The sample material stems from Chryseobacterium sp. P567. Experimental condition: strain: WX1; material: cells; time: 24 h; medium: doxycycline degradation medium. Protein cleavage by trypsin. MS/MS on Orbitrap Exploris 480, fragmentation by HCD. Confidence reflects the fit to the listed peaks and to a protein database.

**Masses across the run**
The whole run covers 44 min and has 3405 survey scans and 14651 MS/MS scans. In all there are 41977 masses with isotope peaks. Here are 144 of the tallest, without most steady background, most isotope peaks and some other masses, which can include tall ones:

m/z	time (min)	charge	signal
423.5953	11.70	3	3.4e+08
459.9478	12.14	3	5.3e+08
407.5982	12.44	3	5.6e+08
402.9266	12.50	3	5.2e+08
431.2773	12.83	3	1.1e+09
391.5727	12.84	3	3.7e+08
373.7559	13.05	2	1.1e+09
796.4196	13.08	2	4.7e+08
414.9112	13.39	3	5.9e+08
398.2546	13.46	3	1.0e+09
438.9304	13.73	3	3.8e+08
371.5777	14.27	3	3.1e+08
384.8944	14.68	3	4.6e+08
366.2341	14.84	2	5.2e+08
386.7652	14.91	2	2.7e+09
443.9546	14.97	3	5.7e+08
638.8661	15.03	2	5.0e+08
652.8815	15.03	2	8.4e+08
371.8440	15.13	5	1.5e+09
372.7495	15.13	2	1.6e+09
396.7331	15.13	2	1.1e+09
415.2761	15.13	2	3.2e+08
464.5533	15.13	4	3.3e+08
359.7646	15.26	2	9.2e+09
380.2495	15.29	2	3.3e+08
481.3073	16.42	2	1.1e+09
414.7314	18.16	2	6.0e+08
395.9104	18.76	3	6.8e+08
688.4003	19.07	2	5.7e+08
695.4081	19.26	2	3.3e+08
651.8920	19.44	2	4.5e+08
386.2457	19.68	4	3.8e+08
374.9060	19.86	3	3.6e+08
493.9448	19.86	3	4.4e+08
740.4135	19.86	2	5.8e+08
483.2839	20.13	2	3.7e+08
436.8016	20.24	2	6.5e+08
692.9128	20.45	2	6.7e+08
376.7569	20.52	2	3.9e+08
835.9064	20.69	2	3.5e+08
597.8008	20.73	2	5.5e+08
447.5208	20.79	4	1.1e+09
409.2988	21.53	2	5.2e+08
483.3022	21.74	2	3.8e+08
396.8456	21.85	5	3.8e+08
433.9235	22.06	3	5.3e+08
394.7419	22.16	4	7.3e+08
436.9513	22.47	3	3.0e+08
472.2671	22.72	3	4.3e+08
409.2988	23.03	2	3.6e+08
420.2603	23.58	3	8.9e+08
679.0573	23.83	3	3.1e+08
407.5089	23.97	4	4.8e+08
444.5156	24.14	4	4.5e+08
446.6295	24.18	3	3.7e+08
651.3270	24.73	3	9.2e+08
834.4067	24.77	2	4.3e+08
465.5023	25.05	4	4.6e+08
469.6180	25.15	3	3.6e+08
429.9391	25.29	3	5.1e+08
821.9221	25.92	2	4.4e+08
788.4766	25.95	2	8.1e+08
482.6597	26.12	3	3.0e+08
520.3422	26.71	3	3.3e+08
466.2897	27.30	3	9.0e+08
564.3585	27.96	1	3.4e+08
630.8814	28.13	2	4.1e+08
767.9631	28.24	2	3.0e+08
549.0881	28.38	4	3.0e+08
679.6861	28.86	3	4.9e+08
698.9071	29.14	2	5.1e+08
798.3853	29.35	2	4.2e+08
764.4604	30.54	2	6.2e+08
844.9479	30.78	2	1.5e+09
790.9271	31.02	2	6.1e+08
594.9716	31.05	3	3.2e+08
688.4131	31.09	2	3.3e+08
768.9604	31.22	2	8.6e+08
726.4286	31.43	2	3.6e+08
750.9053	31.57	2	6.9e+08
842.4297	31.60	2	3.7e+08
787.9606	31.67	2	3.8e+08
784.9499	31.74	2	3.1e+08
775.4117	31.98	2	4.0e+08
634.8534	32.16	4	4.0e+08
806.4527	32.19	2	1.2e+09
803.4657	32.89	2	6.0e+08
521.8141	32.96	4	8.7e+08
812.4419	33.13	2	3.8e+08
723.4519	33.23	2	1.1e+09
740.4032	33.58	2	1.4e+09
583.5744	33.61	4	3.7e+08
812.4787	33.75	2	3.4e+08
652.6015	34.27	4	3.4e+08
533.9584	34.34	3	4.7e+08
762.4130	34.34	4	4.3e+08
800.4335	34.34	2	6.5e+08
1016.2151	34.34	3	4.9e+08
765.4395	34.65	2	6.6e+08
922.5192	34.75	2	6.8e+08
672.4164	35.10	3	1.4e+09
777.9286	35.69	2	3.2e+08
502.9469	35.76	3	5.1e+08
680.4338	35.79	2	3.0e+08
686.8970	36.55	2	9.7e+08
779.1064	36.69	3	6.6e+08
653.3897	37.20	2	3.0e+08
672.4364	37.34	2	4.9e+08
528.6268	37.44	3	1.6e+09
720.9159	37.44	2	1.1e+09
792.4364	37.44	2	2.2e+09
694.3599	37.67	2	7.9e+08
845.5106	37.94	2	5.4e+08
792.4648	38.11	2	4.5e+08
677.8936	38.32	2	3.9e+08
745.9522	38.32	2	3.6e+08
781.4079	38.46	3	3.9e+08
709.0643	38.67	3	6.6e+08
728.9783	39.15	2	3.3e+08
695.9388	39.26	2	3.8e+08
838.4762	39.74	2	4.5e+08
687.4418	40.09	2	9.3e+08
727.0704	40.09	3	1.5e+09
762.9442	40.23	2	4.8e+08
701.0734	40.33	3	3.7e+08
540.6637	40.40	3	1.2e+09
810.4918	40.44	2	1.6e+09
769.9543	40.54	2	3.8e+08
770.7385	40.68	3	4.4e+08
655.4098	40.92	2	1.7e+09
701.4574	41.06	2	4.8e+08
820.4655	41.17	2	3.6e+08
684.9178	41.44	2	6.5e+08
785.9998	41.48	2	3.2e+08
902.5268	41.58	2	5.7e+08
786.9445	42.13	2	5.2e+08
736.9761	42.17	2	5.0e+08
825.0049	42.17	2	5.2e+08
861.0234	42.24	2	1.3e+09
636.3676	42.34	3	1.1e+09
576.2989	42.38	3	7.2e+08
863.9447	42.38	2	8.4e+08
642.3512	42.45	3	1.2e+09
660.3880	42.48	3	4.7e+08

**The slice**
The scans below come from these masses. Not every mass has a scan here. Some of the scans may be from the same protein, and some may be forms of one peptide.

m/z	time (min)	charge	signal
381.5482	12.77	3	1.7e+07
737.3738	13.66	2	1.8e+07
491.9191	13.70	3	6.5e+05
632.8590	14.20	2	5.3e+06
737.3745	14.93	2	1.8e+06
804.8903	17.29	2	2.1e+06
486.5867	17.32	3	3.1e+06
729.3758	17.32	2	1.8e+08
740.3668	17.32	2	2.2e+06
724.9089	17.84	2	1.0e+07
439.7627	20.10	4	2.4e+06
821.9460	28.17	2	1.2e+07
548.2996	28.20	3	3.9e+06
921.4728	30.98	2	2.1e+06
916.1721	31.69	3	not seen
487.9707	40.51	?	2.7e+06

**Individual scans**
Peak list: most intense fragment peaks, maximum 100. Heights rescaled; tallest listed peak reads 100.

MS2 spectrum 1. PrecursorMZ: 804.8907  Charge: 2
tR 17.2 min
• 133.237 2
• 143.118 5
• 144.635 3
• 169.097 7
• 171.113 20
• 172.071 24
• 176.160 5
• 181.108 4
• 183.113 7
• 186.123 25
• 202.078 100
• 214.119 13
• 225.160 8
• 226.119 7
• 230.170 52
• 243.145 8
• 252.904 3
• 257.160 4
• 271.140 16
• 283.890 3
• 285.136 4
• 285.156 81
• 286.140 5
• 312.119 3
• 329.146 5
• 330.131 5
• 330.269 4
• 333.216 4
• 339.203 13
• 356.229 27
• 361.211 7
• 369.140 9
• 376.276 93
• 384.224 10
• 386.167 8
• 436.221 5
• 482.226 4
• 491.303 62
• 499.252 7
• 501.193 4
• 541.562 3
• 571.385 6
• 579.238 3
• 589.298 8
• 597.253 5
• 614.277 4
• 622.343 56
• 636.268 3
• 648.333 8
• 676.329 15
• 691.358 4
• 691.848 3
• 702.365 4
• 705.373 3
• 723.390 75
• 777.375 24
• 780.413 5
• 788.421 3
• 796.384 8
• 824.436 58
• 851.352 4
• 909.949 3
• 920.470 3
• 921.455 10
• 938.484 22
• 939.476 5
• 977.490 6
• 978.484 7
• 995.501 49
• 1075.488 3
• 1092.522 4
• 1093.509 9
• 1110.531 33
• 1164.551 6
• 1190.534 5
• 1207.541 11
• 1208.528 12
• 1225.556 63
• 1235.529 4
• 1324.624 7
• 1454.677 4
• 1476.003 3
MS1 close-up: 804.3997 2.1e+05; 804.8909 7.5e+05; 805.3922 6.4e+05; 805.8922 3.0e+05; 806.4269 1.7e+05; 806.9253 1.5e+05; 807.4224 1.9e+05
Top candidate: IGNVDDGNTTMDK[TMT6plex] (prob. 99%)
Protein: Elongation factor G (fusA, A0A411DPR5, Chryseobacterium indologenes)
Fragment ions: 376.28: y1, 491.30: y2, 622.34: y3, 723.39: y4, 824.44: y5, 938.48: y6, 995.50: y7, 1110.53: y8, 1225.56: y9, 1324.62: y10, 171.11: b2, 285.16: b3, 384.22: b4, 499.25: b5, 614.28: b6, 705.37: y4-18, 920.47: y6-18, 921.46: y6-17, 977.49: y7-18, 978.48: y7-17, 1092.52: y8-18, 1093.51: y8-17, 1207.54: y9-18, 1208.53: y9-17, 482.23: b5-17, 597.25: b6-17, 143.12: a2, 257.16: a3, 356.23: a4, 796.38: parent-17^2+, 172.07: internal-GN, 186.12: internal-NV-28, 214.12: internal-NV, 271.14: internal-GNV, 329.15: internal-NVD, 330.13: internal-VDD, 386.17: internal-GNVD, 230.17: tag ion

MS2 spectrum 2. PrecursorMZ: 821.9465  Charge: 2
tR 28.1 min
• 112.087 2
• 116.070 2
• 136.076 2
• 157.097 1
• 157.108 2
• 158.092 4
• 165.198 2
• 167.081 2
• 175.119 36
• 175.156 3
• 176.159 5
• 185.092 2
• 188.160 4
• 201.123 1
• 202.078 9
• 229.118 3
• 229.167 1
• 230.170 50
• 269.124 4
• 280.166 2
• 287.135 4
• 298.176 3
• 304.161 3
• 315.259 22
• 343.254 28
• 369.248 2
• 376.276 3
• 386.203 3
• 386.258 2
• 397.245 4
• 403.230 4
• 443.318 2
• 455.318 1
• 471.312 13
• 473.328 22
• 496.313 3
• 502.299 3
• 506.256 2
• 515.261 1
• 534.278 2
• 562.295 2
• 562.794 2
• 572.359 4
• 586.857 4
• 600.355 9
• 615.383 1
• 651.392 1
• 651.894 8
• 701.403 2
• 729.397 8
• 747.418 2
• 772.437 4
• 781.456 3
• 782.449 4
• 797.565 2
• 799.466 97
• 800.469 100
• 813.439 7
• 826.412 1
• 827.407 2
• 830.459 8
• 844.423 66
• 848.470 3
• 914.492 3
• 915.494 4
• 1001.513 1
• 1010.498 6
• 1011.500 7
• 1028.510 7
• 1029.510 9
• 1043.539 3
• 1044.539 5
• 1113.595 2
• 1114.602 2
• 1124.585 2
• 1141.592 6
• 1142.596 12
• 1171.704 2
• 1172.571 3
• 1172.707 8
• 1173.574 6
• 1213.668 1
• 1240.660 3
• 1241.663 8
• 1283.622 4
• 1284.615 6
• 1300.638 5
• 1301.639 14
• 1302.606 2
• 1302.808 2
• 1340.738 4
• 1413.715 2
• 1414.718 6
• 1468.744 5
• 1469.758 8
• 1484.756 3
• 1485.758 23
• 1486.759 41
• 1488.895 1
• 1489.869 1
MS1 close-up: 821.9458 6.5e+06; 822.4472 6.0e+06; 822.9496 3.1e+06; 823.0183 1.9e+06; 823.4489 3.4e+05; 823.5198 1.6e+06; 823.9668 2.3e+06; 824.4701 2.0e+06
Top candidate: [TMT6plex]-IQEEDPSLVVER (prob. 99%)
Protein: Elongation factor G (fusA, A0A411DPR5, Chryseobacterium indologenes)
Fragment ions: 175.12: y1, 304.16: y2, 403.23: y3, 502.30: y4, 615.38: y5, 799.47: y7, 914.49: y8, 1043.54: y9, 1172.57: y10, 1300.64: y11, 343.25: b1, 471.31: b2, 600.36: b3, 729.40: b4, 844.42: b5, 1028.51: b7, 1141.59: b8, 1240.66: b9, 157.11: y1-18, 158.09: y1-17, 287.14: y2-17, 386.20: y3-17, 781.46: y7-18, 826.41: b5-18, 1010.50: b7-18, 315.26: a1, 443.32: a2, 572.36: a3, 701.40: a4, 1113.60: a8, 813.44: parent-17^2+, 157.10: internal-PS-28, 167.08: internal-PS-18, 185.09: internal-PS, 201.12: internal-SL, 229.12: internal-VE, 280.17: internal-PSL-18, 298.18: internal-PSL, 397.25: internal-PSLV, 496.31: internal-PSLVV, 112.09: imm(R-17), 230.17: tag ion, 800.47: y7 13C, 1011.50: b7-18 13C, 1029.51: b7 13C, 1114.60: a8 13C

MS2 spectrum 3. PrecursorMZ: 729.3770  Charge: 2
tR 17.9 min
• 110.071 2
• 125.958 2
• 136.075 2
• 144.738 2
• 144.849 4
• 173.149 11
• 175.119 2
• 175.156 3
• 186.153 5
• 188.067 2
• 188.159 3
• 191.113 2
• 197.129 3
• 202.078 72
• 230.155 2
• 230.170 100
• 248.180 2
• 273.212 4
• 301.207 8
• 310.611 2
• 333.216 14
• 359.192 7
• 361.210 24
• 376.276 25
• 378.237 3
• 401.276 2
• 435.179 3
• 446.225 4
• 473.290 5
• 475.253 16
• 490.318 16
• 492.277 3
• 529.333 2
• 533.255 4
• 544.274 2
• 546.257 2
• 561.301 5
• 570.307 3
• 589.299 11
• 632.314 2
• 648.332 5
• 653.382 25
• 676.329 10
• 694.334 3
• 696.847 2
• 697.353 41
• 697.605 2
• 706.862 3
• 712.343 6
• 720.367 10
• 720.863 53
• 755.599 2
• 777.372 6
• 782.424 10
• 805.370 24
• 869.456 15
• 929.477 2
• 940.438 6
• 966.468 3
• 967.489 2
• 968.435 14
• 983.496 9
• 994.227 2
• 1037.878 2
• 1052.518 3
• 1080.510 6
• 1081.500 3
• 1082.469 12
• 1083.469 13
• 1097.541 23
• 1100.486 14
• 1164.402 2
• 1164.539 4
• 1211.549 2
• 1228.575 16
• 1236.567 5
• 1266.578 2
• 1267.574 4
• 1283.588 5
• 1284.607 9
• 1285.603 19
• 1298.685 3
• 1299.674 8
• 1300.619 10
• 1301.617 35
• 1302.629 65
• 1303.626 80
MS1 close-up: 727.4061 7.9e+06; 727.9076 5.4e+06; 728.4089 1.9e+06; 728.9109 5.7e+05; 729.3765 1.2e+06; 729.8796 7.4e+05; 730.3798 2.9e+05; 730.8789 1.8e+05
Top candidate: [TMT6plex]-MNNSEYNK[TMT6plex] (prob. 99%)
Protein: YtxH domain-containing protein (EU348_21415, A0A411DTF5, Chryseobacterium indologenes)
Fragment ions: 376.28: y1, 490.32: y2, 653.38: y3, 782.42: y4, 869.46: y5, 983.50: y6, 1097.54: y7, 361.21: b1, 475.25: b2, 589.30: b3, 676.33: b4, 805.37: b5, 968.44: b6, 1082.47: b7, 473.29: y2-17, 966.47: y6-17, 1080.51: y7-17, 333.22: a1, 561.30: a3, 648.33: a4, 777.37: a5, 940.44: a6, 720.37: parent-18^2+, 720.86: parent-17^2+, 136.08: imm(Y), 230.17: tag ion, 1083.47: b7 13C

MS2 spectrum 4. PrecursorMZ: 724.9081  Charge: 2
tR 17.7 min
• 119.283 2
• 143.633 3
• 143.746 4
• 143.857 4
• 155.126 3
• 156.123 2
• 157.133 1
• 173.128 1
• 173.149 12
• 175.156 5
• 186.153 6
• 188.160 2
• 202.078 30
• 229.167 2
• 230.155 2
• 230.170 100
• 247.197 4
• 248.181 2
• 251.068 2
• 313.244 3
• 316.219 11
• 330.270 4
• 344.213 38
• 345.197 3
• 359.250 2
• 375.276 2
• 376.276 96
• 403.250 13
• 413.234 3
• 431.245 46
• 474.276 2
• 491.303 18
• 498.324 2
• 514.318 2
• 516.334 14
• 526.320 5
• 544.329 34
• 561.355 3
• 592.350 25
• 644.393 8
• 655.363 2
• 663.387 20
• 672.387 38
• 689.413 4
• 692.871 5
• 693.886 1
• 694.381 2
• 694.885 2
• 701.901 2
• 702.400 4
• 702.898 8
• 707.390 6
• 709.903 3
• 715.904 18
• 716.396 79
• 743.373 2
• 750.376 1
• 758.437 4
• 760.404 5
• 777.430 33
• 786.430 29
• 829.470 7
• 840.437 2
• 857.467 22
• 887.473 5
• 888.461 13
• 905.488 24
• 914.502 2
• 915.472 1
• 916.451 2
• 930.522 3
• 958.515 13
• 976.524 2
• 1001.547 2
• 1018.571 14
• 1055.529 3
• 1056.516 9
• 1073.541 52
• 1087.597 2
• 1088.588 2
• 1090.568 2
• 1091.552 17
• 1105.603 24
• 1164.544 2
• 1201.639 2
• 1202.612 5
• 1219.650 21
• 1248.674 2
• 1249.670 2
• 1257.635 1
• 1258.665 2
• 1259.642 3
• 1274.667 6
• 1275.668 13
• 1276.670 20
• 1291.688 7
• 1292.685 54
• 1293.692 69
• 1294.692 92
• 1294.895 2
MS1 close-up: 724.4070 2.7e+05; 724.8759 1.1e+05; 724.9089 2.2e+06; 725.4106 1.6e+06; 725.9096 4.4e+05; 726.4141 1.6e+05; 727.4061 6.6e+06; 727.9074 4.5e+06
Top candidate: [TMT6plex]-NSLQNATDK[TMT6plex] (prob. 99%)
Protein: YtxH domain-containing protein (EU348_21415, A0A411DTF5, Chryseobacterium indologenes)
Fragment ions: 376.28: y1, 491.30: y2, 592.35: y3, 663.39: y4, 777.43: y5, 905.49: y6, 1018.57: y7, 1105.60: y8, 344.21: b1, 431.25: b2, 544.33: b3, 672.39: b4, 786.43: b5, 857.47: b6, 958.52: b7, 1073.54: b8, 359.25: y1-17, 474.28: y2-17, 760.40: y5-17, 887.47: y6-18, 888.46: y6-17, 1001.55: y7-17, 1087.60: y8-18, 1088.59: y8-17, 413.23: b2-18, 526.32: b3-18, 655.36: b4-17, 840.44: b6-17, 1055.53: b8-18, 1056.52: b8-17, 316.22: a1, 403.25: a2, 516.33: a3, 644.39: a4, 758.44: a5, 829.47: a6, 930.52: a7, 715.90: parent-18^2+, 716.40: parent-17^2+, 230.17: tag ion

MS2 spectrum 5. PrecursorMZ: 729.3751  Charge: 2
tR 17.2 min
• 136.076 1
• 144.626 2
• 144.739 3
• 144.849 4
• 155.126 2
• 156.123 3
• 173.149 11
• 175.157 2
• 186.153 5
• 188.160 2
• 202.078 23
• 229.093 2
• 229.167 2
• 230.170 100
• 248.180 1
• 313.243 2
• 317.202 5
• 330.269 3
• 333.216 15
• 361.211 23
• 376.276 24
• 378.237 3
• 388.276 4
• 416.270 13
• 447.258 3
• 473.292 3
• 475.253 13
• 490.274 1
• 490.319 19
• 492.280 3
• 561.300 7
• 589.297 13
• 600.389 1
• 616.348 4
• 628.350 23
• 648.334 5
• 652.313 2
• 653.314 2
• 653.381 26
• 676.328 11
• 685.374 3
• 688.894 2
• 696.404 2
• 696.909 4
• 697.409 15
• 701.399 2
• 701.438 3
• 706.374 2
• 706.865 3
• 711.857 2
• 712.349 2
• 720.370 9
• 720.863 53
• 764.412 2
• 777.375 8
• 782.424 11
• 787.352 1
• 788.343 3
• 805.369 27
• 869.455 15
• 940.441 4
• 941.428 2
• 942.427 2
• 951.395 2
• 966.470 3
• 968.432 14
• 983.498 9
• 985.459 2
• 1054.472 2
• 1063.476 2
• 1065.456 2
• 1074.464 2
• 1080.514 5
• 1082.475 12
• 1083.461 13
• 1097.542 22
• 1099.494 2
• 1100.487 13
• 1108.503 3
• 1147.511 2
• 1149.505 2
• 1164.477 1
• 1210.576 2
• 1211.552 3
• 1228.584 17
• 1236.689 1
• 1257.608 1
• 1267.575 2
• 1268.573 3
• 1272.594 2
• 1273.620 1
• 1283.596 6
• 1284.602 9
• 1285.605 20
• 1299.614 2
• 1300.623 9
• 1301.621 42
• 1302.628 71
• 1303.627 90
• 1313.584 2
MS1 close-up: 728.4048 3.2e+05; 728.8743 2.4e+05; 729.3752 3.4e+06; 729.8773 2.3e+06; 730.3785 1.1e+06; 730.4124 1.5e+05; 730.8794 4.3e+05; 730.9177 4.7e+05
The same precursor as scan 3. The peaks in common include that scan's b7, y1, y2, y3, y4, y5, y6 and y7.
Top candidate: [TMT6plex]-MNNSEYNK[TMT6plex] (prob. 99%)
Protein: YtxH domain-containing protein (EU348_21415, A0A411DTF5, Chryseobacterium indologenes)
Fragment ions: 376.28: y1, 490.32: y2, 653.38: y3, 782.42: y4, 869.46: y5, 983.50: y6, 1097.54: y7, 361.21: b1, 475.25: b2, 589.30: b3, 676.33: b4, 805.37: b5, 968.43: b6, 1082.48: b7, 473.29: y2-17, 764.41: y4-18, 966.47: y6-17, 1080.51: y7-17, 787.35: b5-18, 788.34: b5-17, 1065.46: b7-17, 333.22: a1, 447.26: a2, 561.30: a3, 648.33: a4, 777.38: a5, 940.44: a6, 720.37: parent-18^2+, 720.86: parent-17^2+, 136.08: imm(Y), 230.17: tag ion

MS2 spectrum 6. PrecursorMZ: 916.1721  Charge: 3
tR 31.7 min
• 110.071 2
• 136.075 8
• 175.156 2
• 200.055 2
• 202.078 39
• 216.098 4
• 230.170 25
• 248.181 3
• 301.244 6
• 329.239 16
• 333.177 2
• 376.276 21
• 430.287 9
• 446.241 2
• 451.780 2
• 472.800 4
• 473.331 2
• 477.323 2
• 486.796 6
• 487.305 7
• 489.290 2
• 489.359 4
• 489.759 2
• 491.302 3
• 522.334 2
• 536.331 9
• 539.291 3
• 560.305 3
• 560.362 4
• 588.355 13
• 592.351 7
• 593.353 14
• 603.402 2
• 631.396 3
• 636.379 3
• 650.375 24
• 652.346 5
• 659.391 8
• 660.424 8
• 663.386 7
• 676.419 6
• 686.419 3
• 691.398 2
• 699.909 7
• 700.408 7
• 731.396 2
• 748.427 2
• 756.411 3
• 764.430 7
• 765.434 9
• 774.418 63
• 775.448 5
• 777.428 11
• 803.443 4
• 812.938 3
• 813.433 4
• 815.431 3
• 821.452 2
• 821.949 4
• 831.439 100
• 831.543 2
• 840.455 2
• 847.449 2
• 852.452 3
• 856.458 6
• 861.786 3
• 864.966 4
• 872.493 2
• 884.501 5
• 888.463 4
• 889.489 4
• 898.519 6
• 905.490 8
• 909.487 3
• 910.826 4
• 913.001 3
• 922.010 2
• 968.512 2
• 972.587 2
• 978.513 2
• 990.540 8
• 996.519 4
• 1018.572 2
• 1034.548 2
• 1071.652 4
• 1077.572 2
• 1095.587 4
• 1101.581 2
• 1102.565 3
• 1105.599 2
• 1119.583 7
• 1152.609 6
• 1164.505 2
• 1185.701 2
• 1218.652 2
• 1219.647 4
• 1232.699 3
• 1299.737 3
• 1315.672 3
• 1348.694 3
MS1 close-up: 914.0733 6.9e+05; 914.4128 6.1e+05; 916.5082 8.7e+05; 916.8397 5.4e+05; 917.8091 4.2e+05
Compared with scan 4, this peptide measures about 1297.69 Da heavier. Shared peaks include that scan's y1, y2, y3, y4, y5, y6, y7 and y8.
Top candidate: [TMT6plex]-K[TMT6plex]AENAVNNVENSLQNATDK[TMT6plex] (prob. 99%)
Protein: YtxH domain-containing protein (EU348_21415, A0A411DTF5, Chryseobacterium indologenes)
Fragment ions: 376.28: y1, 491.30: y2, 592.35: y3, 663.39: y4, 777.43: y5, 905.49: y6, 1018.57: y7, 1105.60: y8, 1219.65: y9, 1348.69: y10, 972.59: b5, 486.80: b5^2+, 1071.65: b6, 536.33: b6^2+, 1185.70: b7, 593.35: b7^2+, 1299.74: b8, 650.38: b8^2+, 699.91: b9^2+, 764.43: b10^2+, 821.45: b11^2+, 864.97: b12^2+, 888.46: y6-17, 691.40: b9-17^2+, 812.94: b11-17^2+, 856.46: b12-17^2+, 913.00: b13-17^2+, 230.17: tag ion, 700.41: b9^2+ 13C, 813.43: b11-17^2+ 13C, 821.95: b11^2+ 13C

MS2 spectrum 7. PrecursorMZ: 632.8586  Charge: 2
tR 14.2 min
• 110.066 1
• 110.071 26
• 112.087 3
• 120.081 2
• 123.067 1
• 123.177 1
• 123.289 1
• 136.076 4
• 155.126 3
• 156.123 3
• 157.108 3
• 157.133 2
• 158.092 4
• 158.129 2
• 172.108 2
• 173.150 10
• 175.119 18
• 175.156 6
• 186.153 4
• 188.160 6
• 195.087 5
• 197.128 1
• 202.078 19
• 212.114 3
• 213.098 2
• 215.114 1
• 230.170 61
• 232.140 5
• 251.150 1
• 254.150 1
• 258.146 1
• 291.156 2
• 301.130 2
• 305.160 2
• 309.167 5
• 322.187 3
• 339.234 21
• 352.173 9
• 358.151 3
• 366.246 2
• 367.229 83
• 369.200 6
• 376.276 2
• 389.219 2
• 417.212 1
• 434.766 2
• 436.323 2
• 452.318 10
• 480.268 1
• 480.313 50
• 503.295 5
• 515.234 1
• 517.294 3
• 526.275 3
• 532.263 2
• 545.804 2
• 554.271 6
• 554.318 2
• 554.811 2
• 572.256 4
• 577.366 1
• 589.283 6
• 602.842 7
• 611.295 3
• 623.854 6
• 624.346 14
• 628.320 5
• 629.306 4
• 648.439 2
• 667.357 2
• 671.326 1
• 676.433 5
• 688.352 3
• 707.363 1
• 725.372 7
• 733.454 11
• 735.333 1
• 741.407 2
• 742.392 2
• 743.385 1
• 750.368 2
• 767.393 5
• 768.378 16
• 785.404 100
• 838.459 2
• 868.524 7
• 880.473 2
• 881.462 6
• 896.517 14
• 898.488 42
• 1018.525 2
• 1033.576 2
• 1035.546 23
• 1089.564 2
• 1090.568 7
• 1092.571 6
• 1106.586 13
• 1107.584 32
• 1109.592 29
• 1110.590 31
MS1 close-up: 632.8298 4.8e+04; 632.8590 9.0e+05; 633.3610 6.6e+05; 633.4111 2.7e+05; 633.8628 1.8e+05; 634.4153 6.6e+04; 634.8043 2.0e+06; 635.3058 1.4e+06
Top candidate: [TMT6plex]-HLPVGYHGR (prob. 99%)
Protein: fumarylacetoacetase (fahA, A0A411DQ65, Chryseobacterium indologenes)
Fragment ions: 175.12: y1, 232.14: y2, 369.20: y3, 532.26: y4, 589.28: y5, 688.35: y6, 785.40: y7, 898.49: y8, 367.23: b1, 480.31: b2, 577.37: b3, 676.43: b4, 733.45: b5, 896.52: b6, 1033.58: b7, 517.29: b7^2+, 545.80: b8^2+, 157.11: y1-18, 158.09: y1-17, 215.11: y2-17, 352.17: y3-17, 515.23: y4-17, 572.26: y5-17, 671.33: y6-17, 768.38: y7-17, 881.46: y8-17, 339.23: a1, 452.32: a2, 648.44: a4, 868.52: a6, 623.85: parent-18^2+, 624.35: parent-17^2+, 195.09: internal-HG, 197.13: internal-PV, 254.15: internal-PVG, 301.13: internal-YH, 358.15: internal-GYH, 417.21: internal-PVGY, 554.27: internal-PVGYH, 611.30: internal-PVGYHG, 110.07: imm(H), 112.09: imm(R-17), 136.08: imm(Y), 230.17: tag ion

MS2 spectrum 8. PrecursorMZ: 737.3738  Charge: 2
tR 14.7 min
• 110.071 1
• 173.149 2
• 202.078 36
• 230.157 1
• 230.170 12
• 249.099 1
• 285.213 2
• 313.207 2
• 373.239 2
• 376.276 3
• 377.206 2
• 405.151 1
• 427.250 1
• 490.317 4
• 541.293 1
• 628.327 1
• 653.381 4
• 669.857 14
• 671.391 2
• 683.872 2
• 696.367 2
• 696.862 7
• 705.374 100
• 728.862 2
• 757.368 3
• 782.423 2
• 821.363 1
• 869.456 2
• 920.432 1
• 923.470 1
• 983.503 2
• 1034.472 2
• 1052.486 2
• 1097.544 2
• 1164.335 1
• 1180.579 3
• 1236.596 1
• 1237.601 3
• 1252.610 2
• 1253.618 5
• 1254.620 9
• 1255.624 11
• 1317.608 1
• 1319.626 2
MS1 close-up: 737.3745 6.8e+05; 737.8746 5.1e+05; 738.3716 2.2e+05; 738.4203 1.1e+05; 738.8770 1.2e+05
Relative to scan 3, this peptide measures about 15.99 Da heavier. Recurring here: scan 3's y1, y2, y3, y4, y5, y6 and y7. Moved by the same mass: scan 3's b1 to 377.21, b5 to 821.36.
Top candidate: [TMT6plex]-M[Oxidation]NNSEYNK[TMT6plex] (prob. 90%)
Protein: YtxH domain-containing protein (EU348_21415, A0A411DTF5, Chryseobacterium indologenes)
Fragment ions: 376.28: y1, 490.32: y2, 653.38: y3, 782.42: y4, 869.46: y5, 983.50: y6, 1097.54: y7, 377.21: b1, 821.36: b5, 427.25: b2-64, 541.29: b3-64, 628.33: b4-64, 757.37: b5-64, 920.43: b6-64, 1034.47: b7-64, 705.37: parent-64^2+, 728.86: parent-17^2+, 230.17: tag ion

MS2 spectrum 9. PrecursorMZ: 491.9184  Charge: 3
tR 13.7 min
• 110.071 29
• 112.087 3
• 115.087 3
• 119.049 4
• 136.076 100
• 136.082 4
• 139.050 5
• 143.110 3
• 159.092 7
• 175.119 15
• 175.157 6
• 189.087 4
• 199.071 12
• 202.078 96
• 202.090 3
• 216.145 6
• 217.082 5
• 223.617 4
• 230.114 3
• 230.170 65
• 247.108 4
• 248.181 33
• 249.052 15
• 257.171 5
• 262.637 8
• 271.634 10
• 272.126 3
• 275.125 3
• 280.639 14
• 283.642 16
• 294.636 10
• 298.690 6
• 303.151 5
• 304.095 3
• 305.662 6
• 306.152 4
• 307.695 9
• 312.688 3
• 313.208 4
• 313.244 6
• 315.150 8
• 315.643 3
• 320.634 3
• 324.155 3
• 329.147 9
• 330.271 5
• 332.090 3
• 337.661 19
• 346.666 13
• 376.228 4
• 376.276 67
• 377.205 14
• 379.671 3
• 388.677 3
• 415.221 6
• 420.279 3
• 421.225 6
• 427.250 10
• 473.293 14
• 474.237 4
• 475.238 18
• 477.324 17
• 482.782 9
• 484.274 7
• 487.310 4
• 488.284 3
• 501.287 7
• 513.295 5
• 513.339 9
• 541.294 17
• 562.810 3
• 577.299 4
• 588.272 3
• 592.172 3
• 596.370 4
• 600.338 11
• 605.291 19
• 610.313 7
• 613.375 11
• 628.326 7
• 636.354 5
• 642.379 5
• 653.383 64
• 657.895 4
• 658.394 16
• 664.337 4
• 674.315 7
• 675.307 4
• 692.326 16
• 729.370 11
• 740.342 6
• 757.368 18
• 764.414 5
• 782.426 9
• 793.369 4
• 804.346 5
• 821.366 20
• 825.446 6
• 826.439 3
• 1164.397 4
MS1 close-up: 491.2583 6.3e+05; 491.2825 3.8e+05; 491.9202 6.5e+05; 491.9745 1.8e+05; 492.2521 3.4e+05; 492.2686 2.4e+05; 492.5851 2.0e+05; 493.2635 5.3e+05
The same neutral mass as scan 8, at another charge. The peaks in common include scan 8's b1, b5, y1, y3 and y4.
Top candidate: [TMT6plex]-M[Oxidation]NNSEYNK[TMT6plex] (prob. 99%)
Protein: YtxH domain-containing protein (EU348_21415, A0A411DTF5, Chryseobacterium indologenes)
Fragment ions: 376.28: y1, 653.38: y3, 782.43: y4, 377.21: b1, 605.29: b3, 692.33: b4, 821.37: b5, 473.29: y2-17, 636.35: y3-17, 764.41: y4-18, 427.25: b2-64, 541.29: b3-64, 628.33: b4-64, 674.32: b4-18, 757.37: b5-64, 804.35: b5-17, 577.30: a3, 793.37: a5, 136.08: imm(Y), 230.17: tag ion

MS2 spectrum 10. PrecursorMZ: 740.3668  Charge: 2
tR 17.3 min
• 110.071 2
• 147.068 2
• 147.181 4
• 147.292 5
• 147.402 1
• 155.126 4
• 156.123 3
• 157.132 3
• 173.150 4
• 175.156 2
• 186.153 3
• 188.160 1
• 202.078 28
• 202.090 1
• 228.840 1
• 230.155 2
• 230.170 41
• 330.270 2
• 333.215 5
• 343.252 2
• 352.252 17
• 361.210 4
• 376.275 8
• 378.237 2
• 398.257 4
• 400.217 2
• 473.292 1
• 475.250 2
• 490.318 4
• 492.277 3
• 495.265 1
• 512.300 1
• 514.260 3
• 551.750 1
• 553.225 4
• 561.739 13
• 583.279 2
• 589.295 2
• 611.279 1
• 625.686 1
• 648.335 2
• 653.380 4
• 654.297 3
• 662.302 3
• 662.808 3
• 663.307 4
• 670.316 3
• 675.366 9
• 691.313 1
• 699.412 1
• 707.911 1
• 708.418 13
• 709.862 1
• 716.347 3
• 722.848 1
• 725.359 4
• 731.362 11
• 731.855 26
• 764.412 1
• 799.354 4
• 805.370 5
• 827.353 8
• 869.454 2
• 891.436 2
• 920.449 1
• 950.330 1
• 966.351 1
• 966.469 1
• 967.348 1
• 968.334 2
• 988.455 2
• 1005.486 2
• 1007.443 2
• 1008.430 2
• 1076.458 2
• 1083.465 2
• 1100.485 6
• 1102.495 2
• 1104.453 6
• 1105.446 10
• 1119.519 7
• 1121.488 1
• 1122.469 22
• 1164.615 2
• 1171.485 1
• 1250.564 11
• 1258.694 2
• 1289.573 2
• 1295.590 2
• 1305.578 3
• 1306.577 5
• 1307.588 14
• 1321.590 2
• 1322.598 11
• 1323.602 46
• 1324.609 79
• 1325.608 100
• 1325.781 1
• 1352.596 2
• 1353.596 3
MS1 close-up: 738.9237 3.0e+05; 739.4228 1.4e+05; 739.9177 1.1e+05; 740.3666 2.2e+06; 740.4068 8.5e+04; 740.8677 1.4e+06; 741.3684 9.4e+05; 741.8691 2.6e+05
Top candidate: [TMT6plex]-MNNSEYNK[TMT6plex] and a sodium ion in place of a proton (+21.982 Da), position not fixed by the fragments (prob. 40%); or none of these (prob. 60%)
Protein: YtxH domain-containing protein (EU348_21415, A0A411DTF5, Chryseobacterium indologenes), if the peptide is right
Fragment ions: 376.28: y1, 490.32: y2, 653.38: y3, 891.44: y5, 1005.49: y6, 1119.52: y7, 361.21: b1, 475.25: b2, 589.30: b3, 827.35: b5, 1104.45: b7, 473.29: y2-17, 988.46: y6-17, 1102.50: y7-17, 551.75: y7-17^2+, 333.22: a1, 799.35: a5, 1076.46: a7, 731.36: parent-18^2+, 731.86: parent-17^2+, 230.17: tag ion

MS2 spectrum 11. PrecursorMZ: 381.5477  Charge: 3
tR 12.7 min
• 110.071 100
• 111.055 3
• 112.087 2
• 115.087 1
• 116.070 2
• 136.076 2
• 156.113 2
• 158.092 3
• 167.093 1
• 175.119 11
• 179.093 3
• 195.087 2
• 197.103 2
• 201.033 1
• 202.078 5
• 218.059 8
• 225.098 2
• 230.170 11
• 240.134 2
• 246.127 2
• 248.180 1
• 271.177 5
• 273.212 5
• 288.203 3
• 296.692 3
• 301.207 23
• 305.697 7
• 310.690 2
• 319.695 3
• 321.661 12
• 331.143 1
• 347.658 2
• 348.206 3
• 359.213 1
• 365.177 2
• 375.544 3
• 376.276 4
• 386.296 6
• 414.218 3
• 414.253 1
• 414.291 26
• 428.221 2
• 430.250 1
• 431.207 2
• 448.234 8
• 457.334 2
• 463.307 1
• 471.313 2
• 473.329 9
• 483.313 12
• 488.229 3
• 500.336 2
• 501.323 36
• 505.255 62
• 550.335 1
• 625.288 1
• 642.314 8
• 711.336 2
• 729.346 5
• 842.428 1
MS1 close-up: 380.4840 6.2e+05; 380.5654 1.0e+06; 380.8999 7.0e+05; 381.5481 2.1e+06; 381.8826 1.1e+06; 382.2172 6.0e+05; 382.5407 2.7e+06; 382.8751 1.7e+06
Top candidate: [TMT6plex]-ALSHGC[Carbamidomethyl]IR (prob. 99%)
Protein: L,D-transpeptidase (EU348_21835, A0A411DU91, Chryseobacterium indologenes)
Fragment ions: 175.12: y1, 288.20: y2, 448.23: y3, 505.26: y4, 642.31: y5, 321.66: y5^2+, 729.35: y6, 365.18: y6^2+, 842.43: y7, 301.21: b1, 414.29: b2, 501.32: b3, 319.70: b4^2+, 348.21: b5^2+, 428.22: b6^2+, 158.09: y1-17, 271.18: y2-17, 431.21: y3-17, 488.23: y4-17, 625.29: y5-17, 711.34: y6-18, 483.31: b3-18, 310.69: b4-18^2+, 273.21: a1, 386.30: a2, 473.33: a3, 375.54: parent-18^3+, 167.09: internal-HG-28, 195.09: internal-HG, 197.10: internal-SH-28, 218.06: internal-GC[Carbamidomethyl], 225.10: internal-SH, 331.14: internal-GC[Carbamidomethyl]I, 110.07: imm(H), 112.09: imm(R-17), 230.17: tag ion

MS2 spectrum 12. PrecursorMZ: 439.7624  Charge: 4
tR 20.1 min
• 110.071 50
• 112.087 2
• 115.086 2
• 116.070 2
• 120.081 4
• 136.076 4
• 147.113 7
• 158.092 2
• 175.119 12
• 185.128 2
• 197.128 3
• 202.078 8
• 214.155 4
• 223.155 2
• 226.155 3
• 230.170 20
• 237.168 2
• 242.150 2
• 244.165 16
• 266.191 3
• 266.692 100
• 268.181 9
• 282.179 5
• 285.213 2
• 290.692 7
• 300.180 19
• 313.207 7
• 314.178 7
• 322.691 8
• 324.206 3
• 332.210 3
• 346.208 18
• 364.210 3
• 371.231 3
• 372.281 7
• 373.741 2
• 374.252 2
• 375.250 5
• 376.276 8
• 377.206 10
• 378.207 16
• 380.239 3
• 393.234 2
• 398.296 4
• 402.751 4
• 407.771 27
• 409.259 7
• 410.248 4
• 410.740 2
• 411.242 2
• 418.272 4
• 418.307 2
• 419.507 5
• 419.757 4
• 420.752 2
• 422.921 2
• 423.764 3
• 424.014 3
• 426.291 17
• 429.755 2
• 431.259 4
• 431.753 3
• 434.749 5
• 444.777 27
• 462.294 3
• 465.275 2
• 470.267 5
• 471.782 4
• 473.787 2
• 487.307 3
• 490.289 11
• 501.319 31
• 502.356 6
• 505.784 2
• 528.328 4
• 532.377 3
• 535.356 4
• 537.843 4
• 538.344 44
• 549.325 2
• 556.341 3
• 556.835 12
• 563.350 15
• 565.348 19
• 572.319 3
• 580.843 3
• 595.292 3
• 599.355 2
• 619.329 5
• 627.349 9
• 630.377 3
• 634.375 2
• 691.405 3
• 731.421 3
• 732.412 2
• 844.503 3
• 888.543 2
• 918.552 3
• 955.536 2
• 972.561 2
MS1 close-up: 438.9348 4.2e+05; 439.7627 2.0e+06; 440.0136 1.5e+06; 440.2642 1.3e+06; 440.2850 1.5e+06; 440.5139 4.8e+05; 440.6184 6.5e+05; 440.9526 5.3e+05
Top candidate: [TMT6plex]-M[Oxidation]IHQLAAVDK[TMT6plex]R (prob. 99%)
Protein: Acyl-ACP--UDP-N-acetylglucosamine O-acyltransferase (EG352_10240, A0A1Z3W3Q0, Chryseobacterium indologenes)
Fragment ions: 175.12: y1, 532.38: y2, 266.69: y2^2+, 324.21: y3^2+, 373.74: y4^2+, 409.26: y5^2+, 888.54: y6, 444.78: y6^2+, 501.32: y7^2+, 565.35: y8^2+, 422.92: y9^3+, 377.21: b1, 490.29: b2, 627.35: b3, 314.18: b3^2+, 378.21: b4^2+, 434.75: b5^2+, 470.27: b6^2+, 505.78: b7^2+, 158.09: y1-17, 630.38: y3-17, 556.34: y8-18^2+, 556.84: y8-17^2+, 426.29: b2-64, 563.35: b3-64, 691.41: b4-64, 462.29: a2, 599.36: a3, 423.76: parent-64^4+, 185.13: internal-LA, 214.16: internal-QL-28, 242.15: internal-QL, 110.07: imm(H), 112.09: imm(R-17), 230.17: tag ion, 424.01: parent-64^4+ 13C

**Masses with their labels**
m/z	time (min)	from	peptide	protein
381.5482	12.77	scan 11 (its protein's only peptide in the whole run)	[TMT6plex]-ALSHGC[Carbamidomethyl]IR	L,D-transpeptidase (A0A411DU91) (rests on one peptide)
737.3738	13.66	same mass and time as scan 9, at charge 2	[TMT6plex]-M[Oxidation]NNSEYNK[TMT6plex]	YtxH domain-containing protein (A0A411DTF5)
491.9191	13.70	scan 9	[TMT6plex]-M[Oxidation]NNSEYNK[TMT6plex]	YtxH domain-containing protein (A0A411DTF5)
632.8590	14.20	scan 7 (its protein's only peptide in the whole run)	[TMT6plex]-HLPVGYHGR	fahA (rests on one peptide)
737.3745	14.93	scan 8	[TMT6plex]-M[Oxidation]NNSEYNK[TMT6plex]	YtxH domain-containing protein (A0A411DTF5)
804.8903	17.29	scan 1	IGNVDDGNTTMDK[TMT6plex]	fusA
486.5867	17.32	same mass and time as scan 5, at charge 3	[TMT6plex]-MNNSEYNK[TMT6plex]	YtxH domain-containing protein (A0A411DTF5)
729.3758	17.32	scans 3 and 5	[TMT6plex]-MNNSEYNK[TMT6plex]	YtxH domain-containing protein (A0A411DTF5)
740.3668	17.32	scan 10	[TMT6plex]-MNNSEYNK[TMT6plex] with a sodium ion in place of a proton (+21.982 Da) (unlocalised) (only a guess)	YtxH domain-containing protein (A0A411DTF5), if the peptide is right
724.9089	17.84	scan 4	[TMT6plex]-NSLQNATDK[TMT6plex]	YtxH domain-containing protein (A0A411DTF5)
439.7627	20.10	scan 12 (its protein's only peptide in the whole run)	[TMT6plex]-M[Oxidation]IHQLAAVDK[TMT6plex]R	Acyl-ACP--UDP-N-acetylglucosamine O-acyltransferase (A0A1Z3W3Q0) (rests on one peptide)
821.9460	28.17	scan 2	[TMT6plex]-IQEEDPSLVVER	fusA
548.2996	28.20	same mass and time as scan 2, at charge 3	[TMT6plex]-IQEEDPSLVVER	fusA
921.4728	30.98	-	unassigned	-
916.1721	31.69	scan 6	[TMT6plex]-K[TMT6plex]AENAVNNVENSLQNATDK[TMT6plex]	YtxH domain-containing protein (A0A411DTF5)
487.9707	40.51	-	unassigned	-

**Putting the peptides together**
- Scans 1 and 2: 2 peptides of Elongation factor G (fusA, A0A411DPR5, Chryseobacterium indologenes). These scans cover residues 86-98 and 480-491 of its 737 residues.
- Scans 3, 4, 5, 6, 8 and 9: 3 peptides of YtxH domain-containing protein (EU348_21415, A0A411DTF5, Chryseobacterium indologenes). These scans cover residues 1-26 of its 99 residues. Scan 10 may belong here too.